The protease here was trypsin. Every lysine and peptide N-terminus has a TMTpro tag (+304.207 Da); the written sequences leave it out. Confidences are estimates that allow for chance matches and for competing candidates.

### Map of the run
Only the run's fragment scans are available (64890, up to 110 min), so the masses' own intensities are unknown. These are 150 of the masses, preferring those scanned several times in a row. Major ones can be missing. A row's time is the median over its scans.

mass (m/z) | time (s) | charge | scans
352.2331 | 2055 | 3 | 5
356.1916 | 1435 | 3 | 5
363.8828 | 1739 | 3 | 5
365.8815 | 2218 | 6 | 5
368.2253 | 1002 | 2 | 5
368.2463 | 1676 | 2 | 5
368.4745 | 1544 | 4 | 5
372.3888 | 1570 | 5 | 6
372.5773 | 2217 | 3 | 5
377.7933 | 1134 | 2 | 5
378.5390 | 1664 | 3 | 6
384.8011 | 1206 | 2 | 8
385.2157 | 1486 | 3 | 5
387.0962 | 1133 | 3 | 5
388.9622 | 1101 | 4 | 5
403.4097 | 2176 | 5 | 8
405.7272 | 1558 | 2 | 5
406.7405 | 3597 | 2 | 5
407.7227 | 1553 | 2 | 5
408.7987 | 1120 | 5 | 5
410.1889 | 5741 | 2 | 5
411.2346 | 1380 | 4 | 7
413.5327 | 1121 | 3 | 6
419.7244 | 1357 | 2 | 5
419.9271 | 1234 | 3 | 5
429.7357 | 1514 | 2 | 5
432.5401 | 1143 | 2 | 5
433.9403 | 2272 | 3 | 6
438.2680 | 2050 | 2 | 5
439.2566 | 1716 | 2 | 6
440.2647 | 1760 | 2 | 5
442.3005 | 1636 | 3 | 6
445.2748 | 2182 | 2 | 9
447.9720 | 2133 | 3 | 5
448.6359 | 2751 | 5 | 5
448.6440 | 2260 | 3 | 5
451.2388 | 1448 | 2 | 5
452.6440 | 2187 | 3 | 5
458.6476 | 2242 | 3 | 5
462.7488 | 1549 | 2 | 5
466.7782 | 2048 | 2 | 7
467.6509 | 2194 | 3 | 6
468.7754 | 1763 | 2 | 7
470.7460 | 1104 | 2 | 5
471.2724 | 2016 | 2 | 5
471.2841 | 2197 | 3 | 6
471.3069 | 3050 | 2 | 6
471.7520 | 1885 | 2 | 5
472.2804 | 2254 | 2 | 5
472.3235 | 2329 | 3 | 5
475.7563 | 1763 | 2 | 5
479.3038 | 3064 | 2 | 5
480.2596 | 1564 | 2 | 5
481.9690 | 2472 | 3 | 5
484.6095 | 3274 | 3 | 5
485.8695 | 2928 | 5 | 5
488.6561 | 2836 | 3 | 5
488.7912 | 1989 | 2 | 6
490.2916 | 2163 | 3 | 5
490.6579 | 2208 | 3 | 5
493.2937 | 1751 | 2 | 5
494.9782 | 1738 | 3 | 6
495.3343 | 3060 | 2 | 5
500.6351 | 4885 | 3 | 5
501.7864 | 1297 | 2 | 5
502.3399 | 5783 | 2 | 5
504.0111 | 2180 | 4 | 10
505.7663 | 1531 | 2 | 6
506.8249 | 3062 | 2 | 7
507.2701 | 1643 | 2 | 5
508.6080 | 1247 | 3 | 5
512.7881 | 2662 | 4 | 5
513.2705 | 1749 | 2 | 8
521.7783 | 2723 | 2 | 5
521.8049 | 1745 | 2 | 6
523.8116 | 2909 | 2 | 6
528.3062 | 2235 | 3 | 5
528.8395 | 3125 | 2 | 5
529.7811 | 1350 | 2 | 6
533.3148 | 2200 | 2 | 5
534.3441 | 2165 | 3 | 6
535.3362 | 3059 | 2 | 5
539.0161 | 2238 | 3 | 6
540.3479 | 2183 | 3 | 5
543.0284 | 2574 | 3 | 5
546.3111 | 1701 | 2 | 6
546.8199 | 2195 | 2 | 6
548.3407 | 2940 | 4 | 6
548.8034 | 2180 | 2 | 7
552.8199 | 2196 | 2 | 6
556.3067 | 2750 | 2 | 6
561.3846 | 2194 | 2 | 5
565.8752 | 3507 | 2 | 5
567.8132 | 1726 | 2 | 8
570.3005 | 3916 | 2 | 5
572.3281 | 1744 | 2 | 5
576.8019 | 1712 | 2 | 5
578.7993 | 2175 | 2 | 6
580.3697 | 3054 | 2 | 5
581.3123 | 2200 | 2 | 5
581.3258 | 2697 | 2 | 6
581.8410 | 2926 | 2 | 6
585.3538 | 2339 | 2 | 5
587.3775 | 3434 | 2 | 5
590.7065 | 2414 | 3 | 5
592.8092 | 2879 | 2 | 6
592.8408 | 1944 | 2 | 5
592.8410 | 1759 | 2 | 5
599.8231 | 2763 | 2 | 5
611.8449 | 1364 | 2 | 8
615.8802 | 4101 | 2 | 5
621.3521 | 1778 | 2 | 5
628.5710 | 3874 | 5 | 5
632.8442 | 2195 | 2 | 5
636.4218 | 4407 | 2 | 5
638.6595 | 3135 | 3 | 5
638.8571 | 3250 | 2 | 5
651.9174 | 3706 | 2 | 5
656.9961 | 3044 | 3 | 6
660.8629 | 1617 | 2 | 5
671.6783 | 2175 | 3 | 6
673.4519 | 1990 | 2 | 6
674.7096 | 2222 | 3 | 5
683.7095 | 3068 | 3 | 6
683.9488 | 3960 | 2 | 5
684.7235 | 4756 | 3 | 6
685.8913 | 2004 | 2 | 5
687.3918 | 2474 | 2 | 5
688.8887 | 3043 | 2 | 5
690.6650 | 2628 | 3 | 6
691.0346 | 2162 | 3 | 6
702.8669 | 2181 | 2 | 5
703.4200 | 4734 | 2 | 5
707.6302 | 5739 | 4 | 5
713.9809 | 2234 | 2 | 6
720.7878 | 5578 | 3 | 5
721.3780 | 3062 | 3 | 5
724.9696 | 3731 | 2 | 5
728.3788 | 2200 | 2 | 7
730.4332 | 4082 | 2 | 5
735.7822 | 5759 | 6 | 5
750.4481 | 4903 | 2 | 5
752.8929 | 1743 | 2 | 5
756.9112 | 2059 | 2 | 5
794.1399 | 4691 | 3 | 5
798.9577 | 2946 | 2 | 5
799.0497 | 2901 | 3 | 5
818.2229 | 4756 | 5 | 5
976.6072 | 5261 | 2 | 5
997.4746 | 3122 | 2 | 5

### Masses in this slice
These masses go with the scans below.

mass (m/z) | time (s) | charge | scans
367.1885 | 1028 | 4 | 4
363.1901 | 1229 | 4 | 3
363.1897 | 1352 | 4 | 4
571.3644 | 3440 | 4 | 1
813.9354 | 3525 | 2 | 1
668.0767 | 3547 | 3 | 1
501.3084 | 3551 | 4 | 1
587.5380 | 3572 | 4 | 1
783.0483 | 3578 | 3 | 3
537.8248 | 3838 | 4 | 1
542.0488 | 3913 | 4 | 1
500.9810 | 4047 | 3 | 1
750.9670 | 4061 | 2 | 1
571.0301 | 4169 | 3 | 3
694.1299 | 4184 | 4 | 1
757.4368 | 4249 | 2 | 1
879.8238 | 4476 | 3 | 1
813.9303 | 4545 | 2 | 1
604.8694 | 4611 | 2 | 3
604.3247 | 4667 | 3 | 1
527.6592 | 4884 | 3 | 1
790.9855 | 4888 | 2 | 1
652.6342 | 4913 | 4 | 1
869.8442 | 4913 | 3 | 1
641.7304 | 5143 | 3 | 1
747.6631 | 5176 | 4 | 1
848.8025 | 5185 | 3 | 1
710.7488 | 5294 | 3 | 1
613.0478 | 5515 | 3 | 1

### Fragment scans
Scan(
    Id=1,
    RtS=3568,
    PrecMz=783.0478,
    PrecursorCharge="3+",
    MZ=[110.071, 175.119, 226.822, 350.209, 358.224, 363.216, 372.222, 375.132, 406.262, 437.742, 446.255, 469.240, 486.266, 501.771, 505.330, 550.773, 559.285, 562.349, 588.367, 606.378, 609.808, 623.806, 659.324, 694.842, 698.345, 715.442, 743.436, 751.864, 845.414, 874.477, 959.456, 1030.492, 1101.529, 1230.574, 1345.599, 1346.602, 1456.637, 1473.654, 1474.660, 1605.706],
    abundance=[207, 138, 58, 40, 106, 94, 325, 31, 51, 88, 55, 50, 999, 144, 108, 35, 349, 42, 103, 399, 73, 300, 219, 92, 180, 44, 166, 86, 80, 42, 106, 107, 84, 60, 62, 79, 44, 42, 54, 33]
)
Identified fragments: 110.071: imm(H), 175.119: y1, 363.216: b4-H2O^2+, 372.222: b4^2+, 375.132: int(MQD), 406.262: b1, 437.742: b5^2+, 469.240: y4-NH3, 486.266: y4, 501.771: b6^2+, 505.330: b2, 550.773: b7-NH3^2+, 559.285: b7^2+, 588.367: b3-H2O, 606.378: b3, 623.806: b8^2+, 659.324: b9^2+, 694.842: b10^2+, 698.345: y6, 715.442: a4, 743.436: b4, 751.864: b11^2+, 845.414: y7, 874.477: b5, 959.456: y8, 1030.492: y9, 1101.529: y10, 1230.574: y11, 1345.599: y12, 1346.602: y12 isotope, 1456.637: y13-NH3, 1473.654: y13, 1474.660: y13 isotope
ID: TVTHMQDEAANFPDPVDR, probability 0.99

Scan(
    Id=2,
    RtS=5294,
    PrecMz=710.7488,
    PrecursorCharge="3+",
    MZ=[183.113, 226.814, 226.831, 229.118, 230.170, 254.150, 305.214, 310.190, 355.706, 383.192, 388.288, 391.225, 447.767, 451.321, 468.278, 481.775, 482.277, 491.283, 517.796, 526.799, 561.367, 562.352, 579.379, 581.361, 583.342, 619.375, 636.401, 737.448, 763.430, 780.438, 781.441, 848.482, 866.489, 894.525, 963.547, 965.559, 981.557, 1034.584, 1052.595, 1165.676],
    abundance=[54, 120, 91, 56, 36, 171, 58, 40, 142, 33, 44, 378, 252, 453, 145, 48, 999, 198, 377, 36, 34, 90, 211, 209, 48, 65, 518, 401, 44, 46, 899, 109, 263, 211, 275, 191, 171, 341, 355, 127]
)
Identified fragments: 229.118: int(VE), 305.214: cleaved tag, 310.190: y3-NH3^2+, 451.321: y1, 468.278: b1, 561.367: y2-H2O, 562.352: y2-NH3, 579.379: y2, 581.361: b2, 619.375: y3-NH3, 636.401: y3, 737.448: y4, 763.430: b4-H2O, 781.441: b4, 848.482: y5-H2O, 866.489: y5, 894.525: b5, 963.547: b6-H2O, 965.559: y6, 981.557: b6, 1034.584: b7-H2O, 1052.595: b7, 1165.676: b8
ID: YIEALSAIVETGQK, probability 0.99

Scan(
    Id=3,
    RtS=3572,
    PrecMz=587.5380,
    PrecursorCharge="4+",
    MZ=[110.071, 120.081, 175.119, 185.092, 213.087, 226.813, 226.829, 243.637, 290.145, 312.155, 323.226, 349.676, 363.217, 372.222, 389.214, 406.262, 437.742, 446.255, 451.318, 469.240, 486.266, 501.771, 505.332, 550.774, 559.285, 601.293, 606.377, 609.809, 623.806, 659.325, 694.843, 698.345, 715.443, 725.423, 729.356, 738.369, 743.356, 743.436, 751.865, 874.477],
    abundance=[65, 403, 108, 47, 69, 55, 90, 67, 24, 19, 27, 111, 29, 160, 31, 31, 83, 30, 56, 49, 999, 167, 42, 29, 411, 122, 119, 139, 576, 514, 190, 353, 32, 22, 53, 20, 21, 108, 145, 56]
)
Same neutral mass as scan 1, in a different charge state and at about the same time. Shared peaks include scan 1's b7^2+, b8^2+, b9^2+, b10^2+, b11^2+, y1, y4 and y6.
Identified fragments: 110.071: imm(H), 120.081: imm(F), 175.119: y1, 185.092: int(PD-CO), 213.087: int(PD), 243.637: y4^2+, 290.145: y2, 312.155: int(DPV), 349.676: y6^2+, 363.217: b4-H2O^2+, 372.222: b4^2+, 389.214: y3, 406.262: b1, 437.742: b5^2+, 469.240: y4-NH3, 486.266: y4, 501.771: b6^2+, 505.332: b2, 550.774: b7-NH3^2+, 559.285: b7^2+, 601.293: y5, 606.377: b3, 623.806: b8^2+, 659.325: b9^2+, 694.843: b10^2+, 698.345: y6, 715.443: a4, 725.423: b4-H2O, 743.356: b11-NH3^2+, 743.436: b4, 751.865: b11^2+, 874.477: b5
ID: TVTHMQDEAANFPDPVDR, probability 0.99

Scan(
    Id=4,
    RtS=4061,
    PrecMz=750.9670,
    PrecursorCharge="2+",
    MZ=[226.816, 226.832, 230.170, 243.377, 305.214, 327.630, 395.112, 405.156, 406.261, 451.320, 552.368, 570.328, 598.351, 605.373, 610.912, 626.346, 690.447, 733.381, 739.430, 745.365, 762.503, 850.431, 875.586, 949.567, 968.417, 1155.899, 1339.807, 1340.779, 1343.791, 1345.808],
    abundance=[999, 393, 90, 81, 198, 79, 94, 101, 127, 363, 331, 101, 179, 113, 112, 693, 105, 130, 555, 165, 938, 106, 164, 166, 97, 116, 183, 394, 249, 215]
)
Identified fragments: 305.214: cleaved tag, 406.261: b1, 451.320: y1, 552.368: y2, 598.351: a3, 626.346: b3, 739.430: b4, 762.503: y4, 875.586: y5, 949.567: b6
ID: TGYLPITK, probability 0.98

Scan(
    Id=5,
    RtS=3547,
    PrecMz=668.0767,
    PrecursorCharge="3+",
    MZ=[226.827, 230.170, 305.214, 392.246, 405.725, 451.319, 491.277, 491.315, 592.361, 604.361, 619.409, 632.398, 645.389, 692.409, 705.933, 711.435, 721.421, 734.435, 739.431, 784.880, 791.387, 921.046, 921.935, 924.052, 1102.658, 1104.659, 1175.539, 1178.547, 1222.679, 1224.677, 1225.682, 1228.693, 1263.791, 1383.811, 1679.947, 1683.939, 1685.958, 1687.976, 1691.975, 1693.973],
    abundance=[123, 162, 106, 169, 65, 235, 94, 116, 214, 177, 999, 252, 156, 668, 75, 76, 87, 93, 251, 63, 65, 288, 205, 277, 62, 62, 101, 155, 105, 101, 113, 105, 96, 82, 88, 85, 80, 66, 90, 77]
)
Identified fragments: 305.214: cleaved tag, 392.246: b1, 451.319: y1, 491.315: b2, 592.361: b3, 619.409: y3, 632.398: y6^2+, 645.389: int(PKD), 692.409: b7^2+, 705.933: y7^2+, 711.435: a4, 721.421: b4-H2O, 734.435: y4, 739.431: b4, 1263.791: y6, 1383.811: b7
ID: SVTFPKDPAK, probability 0.99

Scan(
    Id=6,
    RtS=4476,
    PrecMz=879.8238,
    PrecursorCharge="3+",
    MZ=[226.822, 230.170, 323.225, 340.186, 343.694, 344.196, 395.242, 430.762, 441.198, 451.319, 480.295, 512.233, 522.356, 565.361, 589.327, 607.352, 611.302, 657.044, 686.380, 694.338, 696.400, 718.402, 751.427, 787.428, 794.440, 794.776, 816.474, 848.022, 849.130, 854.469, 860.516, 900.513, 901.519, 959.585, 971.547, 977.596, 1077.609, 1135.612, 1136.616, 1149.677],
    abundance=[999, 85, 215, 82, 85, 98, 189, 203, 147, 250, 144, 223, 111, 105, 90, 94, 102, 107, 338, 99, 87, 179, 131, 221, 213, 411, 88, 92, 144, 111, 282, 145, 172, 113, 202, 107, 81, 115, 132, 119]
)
Identified fragments: 340.186: y3-NH3^2+, 451.319: y1, 565.361: y2, 696.400: y3, 854.469: y5, 860.516: b7, 959.585: b8
ID: LATAAGAVAGGVAGQGVQSAMNK, probability 0.90

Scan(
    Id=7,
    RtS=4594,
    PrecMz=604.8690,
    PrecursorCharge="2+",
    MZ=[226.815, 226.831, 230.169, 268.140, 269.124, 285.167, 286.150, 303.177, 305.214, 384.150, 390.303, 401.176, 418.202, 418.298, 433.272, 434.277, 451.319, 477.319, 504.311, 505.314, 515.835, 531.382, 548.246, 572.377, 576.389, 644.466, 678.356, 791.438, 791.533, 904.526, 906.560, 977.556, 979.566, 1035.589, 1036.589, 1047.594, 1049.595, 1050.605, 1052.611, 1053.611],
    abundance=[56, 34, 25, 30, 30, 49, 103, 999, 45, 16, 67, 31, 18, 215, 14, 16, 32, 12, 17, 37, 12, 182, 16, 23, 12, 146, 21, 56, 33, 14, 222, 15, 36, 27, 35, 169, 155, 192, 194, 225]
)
Identified fragments: 285.167: y2-H2O, 286.150: y2-NH3, 303.177: y2, 305.214: cleaved tag, 390.303: a1, 401.176: y3-NH3, 418.202: y3, 418.298: b1, 531.382: b2, 548.246: y4-NH3, 644.466: b3, 678.356: y5, 791.438: y6, 791.533: b4, 906.560: b5
ID: IILFDQR, probability 0.98

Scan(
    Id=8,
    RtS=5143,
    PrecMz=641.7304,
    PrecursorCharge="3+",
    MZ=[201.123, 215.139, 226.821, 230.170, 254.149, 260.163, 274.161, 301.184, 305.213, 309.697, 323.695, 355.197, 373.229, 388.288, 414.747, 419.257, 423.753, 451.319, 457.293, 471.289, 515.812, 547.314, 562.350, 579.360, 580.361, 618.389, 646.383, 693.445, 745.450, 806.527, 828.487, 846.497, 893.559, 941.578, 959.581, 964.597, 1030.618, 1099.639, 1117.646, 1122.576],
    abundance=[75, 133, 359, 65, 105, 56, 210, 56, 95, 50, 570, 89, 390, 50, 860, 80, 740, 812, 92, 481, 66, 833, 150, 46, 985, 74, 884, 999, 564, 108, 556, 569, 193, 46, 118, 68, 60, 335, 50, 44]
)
Identified fragments: 201.123: int(VT), 215.139: int(TL), 305.213: cleaved tag, 419.257: b1, 451.319: y1, 547.314: b2, 562.350: y2-H2O, 580.361: y2, 618.389: a3, 646.383: b3, 693.445: y3, 745.450: b4, 806.527: y4, 828.487: b5-H2O, 846.497: b5, 893.559: y5, 941.578: b6-H2O, 959.581: b6, 964.597: y6, 1030.618: b7, 1099.639: b8-H2O, 1117.646: b8
ID: NQVVTLASIIEK, probability 0.99

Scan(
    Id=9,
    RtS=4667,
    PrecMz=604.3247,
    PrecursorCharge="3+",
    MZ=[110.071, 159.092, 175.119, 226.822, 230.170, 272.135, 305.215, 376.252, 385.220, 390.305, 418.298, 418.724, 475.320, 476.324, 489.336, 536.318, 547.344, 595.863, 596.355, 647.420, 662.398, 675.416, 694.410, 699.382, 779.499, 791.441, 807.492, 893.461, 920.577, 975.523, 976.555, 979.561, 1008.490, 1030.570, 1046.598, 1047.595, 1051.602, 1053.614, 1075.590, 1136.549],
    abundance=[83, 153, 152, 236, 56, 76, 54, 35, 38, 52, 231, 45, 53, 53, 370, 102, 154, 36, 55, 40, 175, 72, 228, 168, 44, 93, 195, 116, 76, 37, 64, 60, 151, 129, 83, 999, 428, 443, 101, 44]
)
Identified fragments: 110.071: imm(H), 159.092: imm(W), 175.119: y1, 305.215: cleaved tag, 390.305: a1, 418.298: b1, 418.724: y6^2+, 489.336: b2, 536.318: y4, 647.420: a3, 675.416: b3, 699.382: y5, 893.461: y7, 975.523: b6, 1008.490: y8, 1136.549: y9
ID: LAWQN(+0.98)GHYFTLR, probability 0.99

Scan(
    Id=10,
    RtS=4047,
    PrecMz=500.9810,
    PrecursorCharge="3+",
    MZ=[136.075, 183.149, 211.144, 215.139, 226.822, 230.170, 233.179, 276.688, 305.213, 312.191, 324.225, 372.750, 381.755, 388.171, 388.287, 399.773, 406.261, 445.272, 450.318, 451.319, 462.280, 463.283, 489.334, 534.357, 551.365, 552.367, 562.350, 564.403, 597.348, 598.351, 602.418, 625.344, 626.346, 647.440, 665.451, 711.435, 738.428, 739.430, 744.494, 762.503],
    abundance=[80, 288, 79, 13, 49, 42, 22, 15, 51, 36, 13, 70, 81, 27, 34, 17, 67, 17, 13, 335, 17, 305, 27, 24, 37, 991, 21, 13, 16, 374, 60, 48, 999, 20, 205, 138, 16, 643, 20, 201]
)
The same neutral mass as scan 4, in a different charge state and at about the same time. The peaks in common include that scan's b1, b3, b4, y1, y2 and y4.
Identified fragments: 136.075: imm(Y), 183.149: int(LP-CO), 211.144: int(LP), 215.139: int(IT), 276.688: y2^2+, 305.213: cleaved tag, 312.191: int(PIT), 324.225: y3-H2O^2+, 372.750: y4-H2O^2+, 381.755: y4^2+, 406.261: b1, 445.272: b2-H2O, 451.319: y1, 463.283: b2, 534.357: y2-H2O, 552.367: y2, 598.351: a3, 626.346: b3, 647.440: y3-H2O, 665.451: y3, 711.435: a4, 739.430: b4, 744.494: y4-H2O, 762.503: y4
ID: TGYLPITK, probability 0.99

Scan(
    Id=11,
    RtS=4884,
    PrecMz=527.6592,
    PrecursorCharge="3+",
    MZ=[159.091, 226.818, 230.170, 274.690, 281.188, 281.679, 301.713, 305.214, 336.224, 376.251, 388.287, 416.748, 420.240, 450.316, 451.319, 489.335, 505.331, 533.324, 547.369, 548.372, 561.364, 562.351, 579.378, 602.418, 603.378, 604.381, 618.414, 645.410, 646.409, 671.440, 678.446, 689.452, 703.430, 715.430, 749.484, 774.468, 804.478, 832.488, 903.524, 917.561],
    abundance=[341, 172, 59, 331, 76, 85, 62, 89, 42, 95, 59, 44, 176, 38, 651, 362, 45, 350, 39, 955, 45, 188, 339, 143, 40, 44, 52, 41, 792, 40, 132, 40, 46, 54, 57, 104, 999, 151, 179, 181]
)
Identified fragments: 159.091: imm(W), 281.679: y2-NH3^2+, 305.214: cleaved tag, 420.240: b1, 451.319: y1, 505.331: a2, 533.324: b2, 561.364: y2-H2O, 562.351: y2-NH3, 579.378: y2, 618.414: a3, 646.409: b3, 678.446: y3, 749.484: y4, 832.488: b4, 903.524: b5
ID: DILWAVQK, probability 0.99

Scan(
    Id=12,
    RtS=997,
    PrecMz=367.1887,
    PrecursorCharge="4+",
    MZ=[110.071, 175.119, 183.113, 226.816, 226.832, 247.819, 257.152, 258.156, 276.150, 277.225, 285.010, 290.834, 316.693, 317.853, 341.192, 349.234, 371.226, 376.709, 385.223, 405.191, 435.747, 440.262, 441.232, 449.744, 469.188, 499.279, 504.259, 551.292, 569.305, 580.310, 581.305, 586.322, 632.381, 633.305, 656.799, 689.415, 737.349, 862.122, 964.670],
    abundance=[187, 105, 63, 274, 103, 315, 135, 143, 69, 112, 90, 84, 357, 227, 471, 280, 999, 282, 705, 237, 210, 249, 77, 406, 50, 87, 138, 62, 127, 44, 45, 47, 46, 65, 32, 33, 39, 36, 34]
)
Identified fragments: 110.071: imm(H), 175.119: y1, 257.152: b4^3+, 258.156: y2-CH4SO, 316.693: b3^2+, 376.709: b4-NH3^2+, 385.223: b4^2+, 405.191: y3-CH4SO, 441.232: b5-NH3^2+, 449.744: b5^2+, 469.188: y3, 499.279: b6^2+, 504.259: y4-CH4SO, 632.381: b3, 633.305: y5-CH4SO
ID: RGNHEVM(+15.99)M(+15.99)R, probability 0.98

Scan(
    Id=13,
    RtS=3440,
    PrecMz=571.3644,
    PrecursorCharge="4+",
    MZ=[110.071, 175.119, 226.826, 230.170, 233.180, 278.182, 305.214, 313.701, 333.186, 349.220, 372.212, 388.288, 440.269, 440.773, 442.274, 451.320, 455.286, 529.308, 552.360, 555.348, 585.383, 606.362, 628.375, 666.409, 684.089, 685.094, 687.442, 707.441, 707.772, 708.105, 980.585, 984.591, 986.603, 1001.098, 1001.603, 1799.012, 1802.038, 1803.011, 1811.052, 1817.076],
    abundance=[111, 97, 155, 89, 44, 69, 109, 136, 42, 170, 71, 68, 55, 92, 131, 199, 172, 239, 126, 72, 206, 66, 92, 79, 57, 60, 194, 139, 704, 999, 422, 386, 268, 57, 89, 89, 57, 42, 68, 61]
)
Identified fragments: 175.119: y1, 305.214: cleaved tag, 333.186: y3, 455.286: b3^2+, 529.308: y5, 552.360: b7^3+, 555.348: b5^2+, 585.383: b8^3+, 628.375: y6, 687.442: y10^2+
ID: GKDVTIKVPVGTR, probability 0.99

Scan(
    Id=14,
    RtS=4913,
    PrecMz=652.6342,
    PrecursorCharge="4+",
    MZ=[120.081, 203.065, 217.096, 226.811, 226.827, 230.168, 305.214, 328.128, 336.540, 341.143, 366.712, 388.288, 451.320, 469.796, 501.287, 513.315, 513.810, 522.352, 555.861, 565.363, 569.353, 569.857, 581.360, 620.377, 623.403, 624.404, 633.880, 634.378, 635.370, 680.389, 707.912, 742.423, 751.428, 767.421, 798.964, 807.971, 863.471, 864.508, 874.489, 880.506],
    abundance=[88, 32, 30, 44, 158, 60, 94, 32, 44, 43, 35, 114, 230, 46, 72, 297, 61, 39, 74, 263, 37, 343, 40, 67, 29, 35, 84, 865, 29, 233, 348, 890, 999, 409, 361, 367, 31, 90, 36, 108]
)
Identified fragments: 120.081: imm(F), 203.065: int(SD), 305.214: cleaved tag, 451.320: y1, 469.796: b3^2+, 513.315: b4^2+, 565.363: y2, 569.857: b5^2+, 634.378: b6^2+, 680.389: y3, 707.912: b7^2+, 742.423: b8-H2O^2+, 751.428: b8^2+, 767.421: y4, 798.964: b9-H2O^2+, 807.971: b9^2+, 863.471: y5-NH3, 864.508: b10^2+, 880.506: y5
ID: KSNSLEFSLLLSDNK, probability 0.99

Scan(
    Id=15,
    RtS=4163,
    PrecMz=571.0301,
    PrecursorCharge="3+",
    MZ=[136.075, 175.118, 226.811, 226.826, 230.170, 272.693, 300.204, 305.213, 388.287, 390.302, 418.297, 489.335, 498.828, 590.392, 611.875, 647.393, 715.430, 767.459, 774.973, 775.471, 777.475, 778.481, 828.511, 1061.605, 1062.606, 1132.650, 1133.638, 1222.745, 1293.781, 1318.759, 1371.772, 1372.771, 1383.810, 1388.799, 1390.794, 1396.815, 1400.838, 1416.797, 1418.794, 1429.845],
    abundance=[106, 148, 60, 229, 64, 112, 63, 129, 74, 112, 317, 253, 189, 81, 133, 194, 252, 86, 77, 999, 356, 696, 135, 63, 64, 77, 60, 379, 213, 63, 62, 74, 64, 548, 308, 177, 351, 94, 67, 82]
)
Identified fragments: 136.075: imm(Y), 175.118: y1, 305.213: cleaved tag, 390.302: a1, 418.297: b1, 489.335: b2, 498.828: y5^2+, 590.392: y2-NH3, 611.875: y7^2+, 647.393: y8^2+, 715.430: b4, 828.511: b5, 1222.745: y7, 1293.781: y8
ID: IAPELYLKR, probability 0.99

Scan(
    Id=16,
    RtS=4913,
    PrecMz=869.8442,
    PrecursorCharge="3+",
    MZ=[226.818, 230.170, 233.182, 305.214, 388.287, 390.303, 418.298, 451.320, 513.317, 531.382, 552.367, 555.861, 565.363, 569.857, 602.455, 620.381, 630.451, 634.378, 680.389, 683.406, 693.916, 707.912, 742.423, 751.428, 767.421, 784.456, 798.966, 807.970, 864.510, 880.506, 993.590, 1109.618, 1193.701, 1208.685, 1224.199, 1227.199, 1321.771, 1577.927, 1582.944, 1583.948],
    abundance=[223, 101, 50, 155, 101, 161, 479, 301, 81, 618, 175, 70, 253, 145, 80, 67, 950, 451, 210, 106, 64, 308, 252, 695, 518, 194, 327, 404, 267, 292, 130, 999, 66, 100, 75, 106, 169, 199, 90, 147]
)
The same neutral mass as scan 14, at another charge and at about the same time. The peaks in common include that scan's b8^2+, b9^2+, b10^2+, y1, y2, y3, y4 and y5.
Identified fragments: 305.214: cleaved tag, 451.320: y1, 513.317: b4^2+, 565.363: y2, 569.857: b5^2+, 634.378: b6^2+, 680.389: y3, 707.912: b7^2+, 742.423: b8-H2O^2+, 751.428: b8^2+, 767.421: y4, 798.966: b9-H2O^2+, 807.970: b9^2+, 864.510: b10^2+, 880.506: y5, 993.590: y6, 1193.701: y8
ID: KSNSLEFSLLLSDNK, probability 0.99
Likely also present: ILVPEVTMTK, 2+, precursor 870.03. Ions: 531.382: b2, 552.367: y2, 630.451: b3, 683.406: y3, 784.456: y4, 1109.618: y7, 1208.685: y8, 1321.771: y9

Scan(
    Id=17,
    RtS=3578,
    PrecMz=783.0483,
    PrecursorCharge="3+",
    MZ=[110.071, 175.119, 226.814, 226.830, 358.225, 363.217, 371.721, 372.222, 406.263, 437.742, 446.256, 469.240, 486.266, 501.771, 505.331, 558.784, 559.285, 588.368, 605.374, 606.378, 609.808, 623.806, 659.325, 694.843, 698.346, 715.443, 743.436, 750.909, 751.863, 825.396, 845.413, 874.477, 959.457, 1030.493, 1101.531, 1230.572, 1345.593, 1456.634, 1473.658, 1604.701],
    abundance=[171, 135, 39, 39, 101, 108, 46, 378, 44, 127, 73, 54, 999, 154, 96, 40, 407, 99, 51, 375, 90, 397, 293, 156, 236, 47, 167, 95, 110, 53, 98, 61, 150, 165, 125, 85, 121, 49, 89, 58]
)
Same neutral mass as scan 3, at another charge and at about the same time. Shared peaks include scan 3's b7^2+, b8^2+, b9^2+, b10^2+, b11^2+, y1, y4 and y6.
Identified fragments: 110.071: imm(H), 175.119: y1, 363.217: b4-H2O^2+, 372.222: b4^2+, 406.263: b1, 437.742: b5^2+, 469.240: y4-NH3, 486.266: y4, 501.771: b6^2+, 505.331: b2, 559.285: b7^2+, 588.368: b3-H2O, 606.378: b3, 623.806: b8^2+, 659.325: b9^2+, 694.843: b10^2+, 698.346: y6, 715.443: a4, 743.436: b4, 751.863: b11^2+, 825.396: b12^2+, 845.413: y7, 874.477: b5, 959.457: y8, 1030.493: y9, 1101.531: y10, 1230.572: y11, 1345.593: y12, 1456.634: y13-NH3, 1473.658: y13, 1604.701: y14
ID: TVTHMQDEAANFPDPVDR, probability 0.99

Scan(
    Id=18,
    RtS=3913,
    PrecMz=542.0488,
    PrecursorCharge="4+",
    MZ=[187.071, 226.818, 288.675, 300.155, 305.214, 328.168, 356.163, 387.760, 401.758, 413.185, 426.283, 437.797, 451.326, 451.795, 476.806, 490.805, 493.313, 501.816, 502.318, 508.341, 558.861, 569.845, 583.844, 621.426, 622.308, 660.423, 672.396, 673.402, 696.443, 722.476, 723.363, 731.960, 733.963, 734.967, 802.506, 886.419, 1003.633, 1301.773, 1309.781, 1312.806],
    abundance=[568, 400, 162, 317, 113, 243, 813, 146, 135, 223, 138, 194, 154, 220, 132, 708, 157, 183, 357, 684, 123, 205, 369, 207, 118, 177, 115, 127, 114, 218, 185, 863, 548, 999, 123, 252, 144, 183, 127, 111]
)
Identified fragments: 305.214: cleaved tag, 426.283: b2^2+, 490.805: b3^2+, 583.844: b4^2+, 622.308: y4, 723.363: y5, 886.419: y6
ID: KNEWIYTYHFR, probability 0.99

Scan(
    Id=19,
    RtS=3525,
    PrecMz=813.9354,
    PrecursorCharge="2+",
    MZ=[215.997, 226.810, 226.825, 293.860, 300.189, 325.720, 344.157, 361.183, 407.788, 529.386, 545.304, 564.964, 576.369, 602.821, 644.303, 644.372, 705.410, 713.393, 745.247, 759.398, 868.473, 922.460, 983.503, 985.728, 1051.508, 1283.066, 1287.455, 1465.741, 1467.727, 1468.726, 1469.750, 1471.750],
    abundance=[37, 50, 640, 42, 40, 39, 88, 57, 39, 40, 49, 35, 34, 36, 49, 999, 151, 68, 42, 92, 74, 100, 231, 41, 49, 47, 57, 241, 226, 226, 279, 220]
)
Identified fragments: 344.157: y3-NH3, 361.183: y3, 545.304: y5, 576.369: b3, 644.372: y6, 705.410: b4, 759.398: y7, 868.473: b5, 922.460: y8, 983.503: b6, 1051.508: y9
ID: GTIEYN(+0.98)VALGER, probability 0.99

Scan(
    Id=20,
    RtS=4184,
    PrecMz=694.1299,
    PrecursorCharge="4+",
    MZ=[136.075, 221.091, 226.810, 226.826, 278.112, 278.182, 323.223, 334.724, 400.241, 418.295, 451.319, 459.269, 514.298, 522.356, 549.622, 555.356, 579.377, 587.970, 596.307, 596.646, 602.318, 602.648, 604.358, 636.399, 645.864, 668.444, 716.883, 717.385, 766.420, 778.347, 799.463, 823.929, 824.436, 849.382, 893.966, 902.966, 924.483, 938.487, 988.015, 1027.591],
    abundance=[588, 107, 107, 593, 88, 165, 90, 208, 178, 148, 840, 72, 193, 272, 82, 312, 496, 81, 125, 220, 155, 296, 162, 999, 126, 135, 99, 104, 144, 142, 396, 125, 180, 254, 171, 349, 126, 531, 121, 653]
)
Identified fragments: 136.075: imm(Y), 221.091: int(YG), 278.112: int(YGG), 278.182: b2^2+, 334.724: b3^2+, 400.241: b4^2+, 418.295: b1, 451.319: y1, 514.298: b6^2+, 522.356: y2, 549.622: b13^3+, 555.356: b2, 579.377: y3, 602.318: b15^3+, 602.648: b15^3+ isotope, 636.399: y4, 668.444: b3, 716.883: b11^2+, 717.385: b11^2+ isotope, 766.420: b12^2+, 799.463: y5, 823.929: b13^2+, 824.436: b13^2+ isotope, 893.966: b15-H2O^2+, 902.966: b15^2+, 938.487: b16^2+, 988.015: b17^2+, 1027.591: b6
ID: LHIMLDPGHGGVDTGAVYGGAK, probability 0.99

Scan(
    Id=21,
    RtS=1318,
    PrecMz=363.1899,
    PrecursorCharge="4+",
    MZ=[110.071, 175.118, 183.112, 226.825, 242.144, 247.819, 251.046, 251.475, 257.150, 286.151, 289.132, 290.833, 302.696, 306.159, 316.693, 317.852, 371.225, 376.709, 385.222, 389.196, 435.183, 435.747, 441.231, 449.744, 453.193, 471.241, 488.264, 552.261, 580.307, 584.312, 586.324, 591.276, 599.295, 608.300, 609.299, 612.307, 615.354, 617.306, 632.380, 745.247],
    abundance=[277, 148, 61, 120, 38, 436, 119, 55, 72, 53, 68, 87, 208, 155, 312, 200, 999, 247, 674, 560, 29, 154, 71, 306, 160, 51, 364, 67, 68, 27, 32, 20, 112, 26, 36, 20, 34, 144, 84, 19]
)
Compared with scan 12, this peptide measures about 16.00 Da lighter. The peaks in common include scan 12's b3, b3^2+, b4^2+, b4^3+, b5^2+ and y1. Moved by the same mass: that scan's y3 to 453.193.
Identified fragments: 110.071: imm(H), 175.118: y1, 257.150: b4^3+, 289.132: y2-NH3, 306.159: y2, 316.693: b3^2+, 376.709: b4-NH3^2+, 385.222: b4^2+, 389.196: y3-CH4SO, 435.183: y3-H2O, 441.231: b5-NH3^2+, 449.744: b5^2+, 453.193: y3, 488.264: y4-CH4SO, 552.261: y4, 615.354: b3-NH3, 617.306: y5-CH4SO, 632.380: b3
ID: RGNHEVM(+15.99)MR, probability 0.98

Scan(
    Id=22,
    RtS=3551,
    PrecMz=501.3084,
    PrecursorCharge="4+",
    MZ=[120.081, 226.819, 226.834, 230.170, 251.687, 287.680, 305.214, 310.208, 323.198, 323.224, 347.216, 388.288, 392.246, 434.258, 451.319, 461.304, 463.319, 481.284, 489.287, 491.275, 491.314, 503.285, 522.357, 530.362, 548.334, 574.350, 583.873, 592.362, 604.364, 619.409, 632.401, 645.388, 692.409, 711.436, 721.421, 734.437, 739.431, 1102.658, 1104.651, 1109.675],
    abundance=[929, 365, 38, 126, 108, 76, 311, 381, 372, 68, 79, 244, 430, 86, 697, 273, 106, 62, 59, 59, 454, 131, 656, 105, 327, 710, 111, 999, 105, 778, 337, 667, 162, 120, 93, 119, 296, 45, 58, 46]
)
Same neutral mass as scan 5, in a different charge state and at about the same time. Recurring here: that scan's b2, b3, b4, b7^2+, y1, y3, y4 and y6^2+.
Identified fragments: 120.081: imm(F), 305.214: cleaved tag, 310.208: y3^2+, 392.246: b1, 451.319: y1, 463.319: a2, 491.314: b2, 522.357: y2, 530.362: int(PK), 548.334: int(KD), 574.350: b3-H2O, 583.873: y5^2+, 592.362: b3, 619.409: y3, 632.401: y6^2+, 645.388: int(PKD), 692.409: b7^2+, 711.436: a4, 721.421: b4-H2O, 734.437: y4, 739.431: b4
ID: SVTFPKDPAK, probability 0.99

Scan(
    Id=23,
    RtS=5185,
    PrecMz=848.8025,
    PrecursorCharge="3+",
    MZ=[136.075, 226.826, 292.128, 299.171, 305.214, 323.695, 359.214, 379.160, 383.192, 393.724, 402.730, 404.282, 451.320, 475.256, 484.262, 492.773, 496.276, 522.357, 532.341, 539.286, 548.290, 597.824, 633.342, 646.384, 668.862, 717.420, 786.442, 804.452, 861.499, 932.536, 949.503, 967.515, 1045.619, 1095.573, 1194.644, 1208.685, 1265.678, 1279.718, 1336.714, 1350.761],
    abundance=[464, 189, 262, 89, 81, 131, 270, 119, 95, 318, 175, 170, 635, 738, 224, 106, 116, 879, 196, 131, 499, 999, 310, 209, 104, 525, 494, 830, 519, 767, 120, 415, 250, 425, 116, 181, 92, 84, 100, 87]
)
Identified fragments: 136.075: imm(Y), 292.128: int(YQ), 299.171: int(QVA), 305.214: cleaved tag, 379.160: int(SYQ), 404.282: b1, 451.320: y1, 522.357: y2, 532.341: b2, 646.384: b3, 717.420: b4, 786.442: b5-H2O, 804.452: b5, 861.499: y5, 932.536: y6, 949.503: b6-H2O, 967.515: b6, 1045.619: y7, 1095.573: b7, 1194.644: b8, 1208.685: y8, 1265.678: b9, 1279.718: y9, 1336.714: b10, 1350.761: y10
ID: VQNASYQVAAYLAD(-18.01)EIAK, probability 0.55 / VQNASYQVAAYLADE(-18.01)IAK, probability 0.30
The fragments leave the site open.

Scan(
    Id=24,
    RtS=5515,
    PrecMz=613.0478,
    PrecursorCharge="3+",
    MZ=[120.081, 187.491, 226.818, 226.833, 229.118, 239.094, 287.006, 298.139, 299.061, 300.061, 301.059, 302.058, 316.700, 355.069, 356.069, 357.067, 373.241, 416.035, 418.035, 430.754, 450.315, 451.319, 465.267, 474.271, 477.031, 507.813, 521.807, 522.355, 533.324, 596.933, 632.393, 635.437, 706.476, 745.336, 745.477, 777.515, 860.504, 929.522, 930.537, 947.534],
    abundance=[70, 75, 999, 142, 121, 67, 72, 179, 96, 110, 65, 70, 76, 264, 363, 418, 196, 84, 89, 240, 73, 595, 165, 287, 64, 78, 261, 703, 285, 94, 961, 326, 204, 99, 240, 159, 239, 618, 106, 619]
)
Identified fragments: 229.118: int(LN(+0.98)), 451.319: y1, 522.355: y2, 533.324: b2, 632.393: b3, 635.437: y3, 706.476: y4, 745.477: b4, 777.515: y5, 860.504: b5, 929.522: b6-H2O, 947.534: b6
ID: DLVLN(+0.98)SIAALAK, probability 0.90

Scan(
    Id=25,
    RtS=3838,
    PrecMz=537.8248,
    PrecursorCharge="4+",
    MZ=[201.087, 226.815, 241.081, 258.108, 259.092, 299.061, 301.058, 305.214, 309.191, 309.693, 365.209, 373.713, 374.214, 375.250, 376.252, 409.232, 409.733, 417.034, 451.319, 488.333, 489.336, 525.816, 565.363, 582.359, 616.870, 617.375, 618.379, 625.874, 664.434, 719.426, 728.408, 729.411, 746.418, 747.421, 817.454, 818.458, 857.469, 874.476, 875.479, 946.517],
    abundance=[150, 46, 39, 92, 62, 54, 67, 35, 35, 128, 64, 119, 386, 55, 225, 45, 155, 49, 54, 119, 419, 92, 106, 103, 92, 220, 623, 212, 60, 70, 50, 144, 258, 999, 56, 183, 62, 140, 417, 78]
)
Identified fragments: 305.214: cleaved tag, 451.319: y1, 525.816: b6^2+, 565.363: y2, 582.359: b7^2+, 616.870: b8-H2O^2+, 625.874: b8^2+, 664.434: y3
ID: ERFTVLISPHVNK, probability 0.90

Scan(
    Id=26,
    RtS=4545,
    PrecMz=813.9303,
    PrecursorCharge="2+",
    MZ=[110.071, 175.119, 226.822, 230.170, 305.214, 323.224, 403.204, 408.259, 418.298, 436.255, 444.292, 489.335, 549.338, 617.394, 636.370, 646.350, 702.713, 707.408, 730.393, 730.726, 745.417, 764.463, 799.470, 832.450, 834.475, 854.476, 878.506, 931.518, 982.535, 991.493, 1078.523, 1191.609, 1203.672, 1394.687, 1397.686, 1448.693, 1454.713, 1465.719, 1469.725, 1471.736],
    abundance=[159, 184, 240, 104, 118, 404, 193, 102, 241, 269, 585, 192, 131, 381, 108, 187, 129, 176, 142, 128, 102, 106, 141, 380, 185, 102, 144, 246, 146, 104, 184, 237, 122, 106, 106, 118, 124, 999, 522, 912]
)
Identified fragments: 175.119: y1, 305.214: cleaved tag, 403.204: y3, 408.259: a1, 436.255: b1, 549.338: b2, 636.370: b3, 707.408: b4, 854.476: b5, 982.535: b6, 991.493: y8, 1078.523: y9, 1191.609: y10
ID: MLSAFQLENNR, probability 0.99

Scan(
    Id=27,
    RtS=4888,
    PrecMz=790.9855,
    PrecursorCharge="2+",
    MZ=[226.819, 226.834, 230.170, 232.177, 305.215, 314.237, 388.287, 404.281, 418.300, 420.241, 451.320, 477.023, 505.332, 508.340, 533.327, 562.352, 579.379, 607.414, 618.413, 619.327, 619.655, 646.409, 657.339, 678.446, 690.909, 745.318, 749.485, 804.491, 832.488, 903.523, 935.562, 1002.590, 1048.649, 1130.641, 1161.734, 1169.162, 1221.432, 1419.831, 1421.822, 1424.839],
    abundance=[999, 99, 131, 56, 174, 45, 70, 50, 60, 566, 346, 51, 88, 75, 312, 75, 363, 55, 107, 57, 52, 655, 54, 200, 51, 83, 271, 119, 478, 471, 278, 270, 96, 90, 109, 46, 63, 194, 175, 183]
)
Same neutral mass as scan 11, at another charge and at about the same time. Shared peaks include scan 11's b2, b3, b4, b5, y1, y2, y3 and y4.
Identified fragments: 305.215: cleaved tag, 420.241: b1, 451.320: y1, 505.332: a2, 533.327: b2, 562.352: y2-NH3, 579.379: y2, 618.413: a3, 646.409: b3, 678.446: y3, 749.485: y4, 804.491: a4, 832.488: b4, 903.523: b5, 935.562: y5, 1002.590: b6, 1048.649: y6, 1130.641: b7, 1161.734: y7
ID: DILWAVQK, probability 0.99

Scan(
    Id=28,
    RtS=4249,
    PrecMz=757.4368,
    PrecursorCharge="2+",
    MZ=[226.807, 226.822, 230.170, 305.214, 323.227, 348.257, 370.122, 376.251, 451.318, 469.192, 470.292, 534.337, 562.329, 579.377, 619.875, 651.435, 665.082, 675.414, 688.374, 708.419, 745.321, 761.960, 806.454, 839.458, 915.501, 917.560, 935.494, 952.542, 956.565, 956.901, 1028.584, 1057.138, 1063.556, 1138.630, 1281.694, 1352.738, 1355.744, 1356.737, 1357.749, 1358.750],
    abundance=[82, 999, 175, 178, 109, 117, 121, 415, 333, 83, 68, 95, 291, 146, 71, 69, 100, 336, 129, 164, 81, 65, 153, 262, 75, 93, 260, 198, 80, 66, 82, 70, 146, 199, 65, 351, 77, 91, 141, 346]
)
Identified fragments: 305.214: cleaved tag, 348.257: a1, 376.251: b1, 451.318: y1, 534.337: a2, 562.329: b2, 579.377: y2, 675.414: b3, 708.419: y3, 806.454: b4, 839.458: y4, 935.494: b5, 952.542: y5, 1063.556: b6, 1138.630: y6
ID: AWLMEQK, probability 0.99

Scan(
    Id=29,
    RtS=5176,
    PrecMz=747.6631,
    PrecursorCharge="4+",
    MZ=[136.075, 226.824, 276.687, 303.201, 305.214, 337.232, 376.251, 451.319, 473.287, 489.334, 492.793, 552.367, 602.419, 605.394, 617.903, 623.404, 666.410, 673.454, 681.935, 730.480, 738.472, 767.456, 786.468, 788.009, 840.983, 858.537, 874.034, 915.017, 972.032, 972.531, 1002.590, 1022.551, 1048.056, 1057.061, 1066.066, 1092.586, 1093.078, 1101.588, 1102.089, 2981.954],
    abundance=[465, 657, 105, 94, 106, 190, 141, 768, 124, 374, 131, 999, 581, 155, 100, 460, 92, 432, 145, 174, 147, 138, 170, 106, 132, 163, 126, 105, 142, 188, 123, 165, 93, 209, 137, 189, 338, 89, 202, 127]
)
Identified fragments: 136.075: imm(Y), 276.687: y2^2+, 303.201: y3-H2O^2+, 305.214: cleaved tag, 376.251: b1, 451.319: y1, 489.334: b2, 552.367: y2, 602.419: b3, 605.394: y3-H2O, 623.404: y3, 673.454: b4, 730.480: b5, 786.468: y4, 840.983: b14^2+, 858.537: b6, 972.032: b16^2+, 972.531: b16^2+ isotope, 1002.590: b8, 1022.551: b17^2+, 1057.061: b18-H2O^2+, 1066.066: b18^2+, 1092.586: b19-H2O^2+, 1093.078: b19-NH3^2+, 1101.588: b19^2+, 1102.089: b19^2+ isotope
ID: ALLAGQSGISLIDHFDTSAYATK, probability 0.99

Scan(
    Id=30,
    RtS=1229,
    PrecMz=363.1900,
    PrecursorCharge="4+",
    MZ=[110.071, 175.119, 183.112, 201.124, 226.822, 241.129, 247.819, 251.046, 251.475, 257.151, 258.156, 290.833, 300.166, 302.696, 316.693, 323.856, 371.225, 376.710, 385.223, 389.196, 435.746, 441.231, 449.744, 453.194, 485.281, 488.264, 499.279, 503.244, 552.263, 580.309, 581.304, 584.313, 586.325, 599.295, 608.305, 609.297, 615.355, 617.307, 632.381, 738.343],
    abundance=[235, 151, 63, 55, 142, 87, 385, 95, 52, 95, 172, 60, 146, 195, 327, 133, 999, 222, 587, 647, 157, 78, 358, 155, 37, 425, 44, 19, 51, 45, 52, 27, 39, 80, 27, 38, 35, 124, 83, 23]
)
Same precursor as scan 21. Shared peaks include scan 21's b3, b3^2+, b4^2+, b4^3+, b5^2+, y1, y3 and y4.
Identified fragments: 110.071: imm(H), 175.119: y1, 257.151: b4^3+, 300.166: b5^3+, 316.693: b3^2+, 376.710: b4-NH3^2+, 385.223: b4^2+, 389.196: y3-CH4SO, 441.231: b5-NH3^2+, 449.744: b5^2+, 453.194: y3, 488.264: y4-CH4SO, 499.279: b6^2+, 552.263: y4, 615.355: b3-NH3, 617.307: y5-CH4SO, 632.381: b3
ID: RGNHEVM(+15.99)MR, probability 0.55 / RGNHEVMM(+15.99)R, probability 0.45
The fragments leave the site open.

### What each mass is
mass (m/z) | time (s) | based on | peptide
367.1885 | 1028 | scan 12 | RGNHEVM(+15.99)M(+15.99)R
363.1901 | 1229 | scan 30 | RGNHEVM(+15.99)MR (site uncertain)
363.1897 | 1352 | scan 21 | RGNHEVM(+15.99)MR
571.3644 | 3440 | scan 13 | GKDVTIKVPVGTR
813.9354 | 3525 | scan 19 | GTIEYN(+0.98)VALGER
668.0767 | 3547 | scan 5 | SVTFPKDPAK
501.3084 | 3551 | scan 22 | SVTFPKDPAK
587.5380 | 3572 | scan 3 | TVTHMQDEAANFPDPVDR
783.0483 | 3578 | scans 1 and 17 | TVTHMQDEAANFPDPVDR
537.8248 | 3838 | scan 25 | ERFTVLISPHVNK
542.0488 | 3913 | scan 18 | KNEWIYTYHFR
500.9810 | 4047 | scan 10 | TGYLPITK
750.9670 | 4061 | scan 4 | TGYLPITK
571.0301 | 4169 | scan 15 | IAPELYLKR
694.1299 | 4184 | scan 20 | LHIMLDPGHGGVDTGAVYGGAK
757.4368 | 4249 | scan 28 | AWLMEQK
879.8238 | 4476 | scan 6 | LATAAGAVAGGVAGQGVQSAMNK
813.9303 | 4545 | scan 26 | MLSAFQLENNR
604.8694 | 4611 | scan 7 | IILFDQR
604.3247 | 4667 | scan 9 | LAWQN(+0.98)GHYFTLR
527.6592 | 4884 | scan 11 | DILWAVQK
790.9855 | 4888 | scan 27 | DILWAVQK
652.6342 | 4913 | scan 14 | KSNSLEFSLLLSDNK
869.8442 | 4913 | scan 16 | KSNSLEFSLLLSDNK
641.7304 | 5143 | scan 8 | NQVVTLASIIEK
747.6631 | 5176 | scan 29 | ALLAGQSGISLIDHFDTSAYATK
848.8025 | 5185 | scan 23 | VQNASYQVAAYLAD(-18.01)EIAK (site uncertain)
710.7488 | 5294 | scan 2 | YIEALSAIVETGQK
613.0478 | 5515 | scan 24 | DLVLN(+0.98)SIAALAK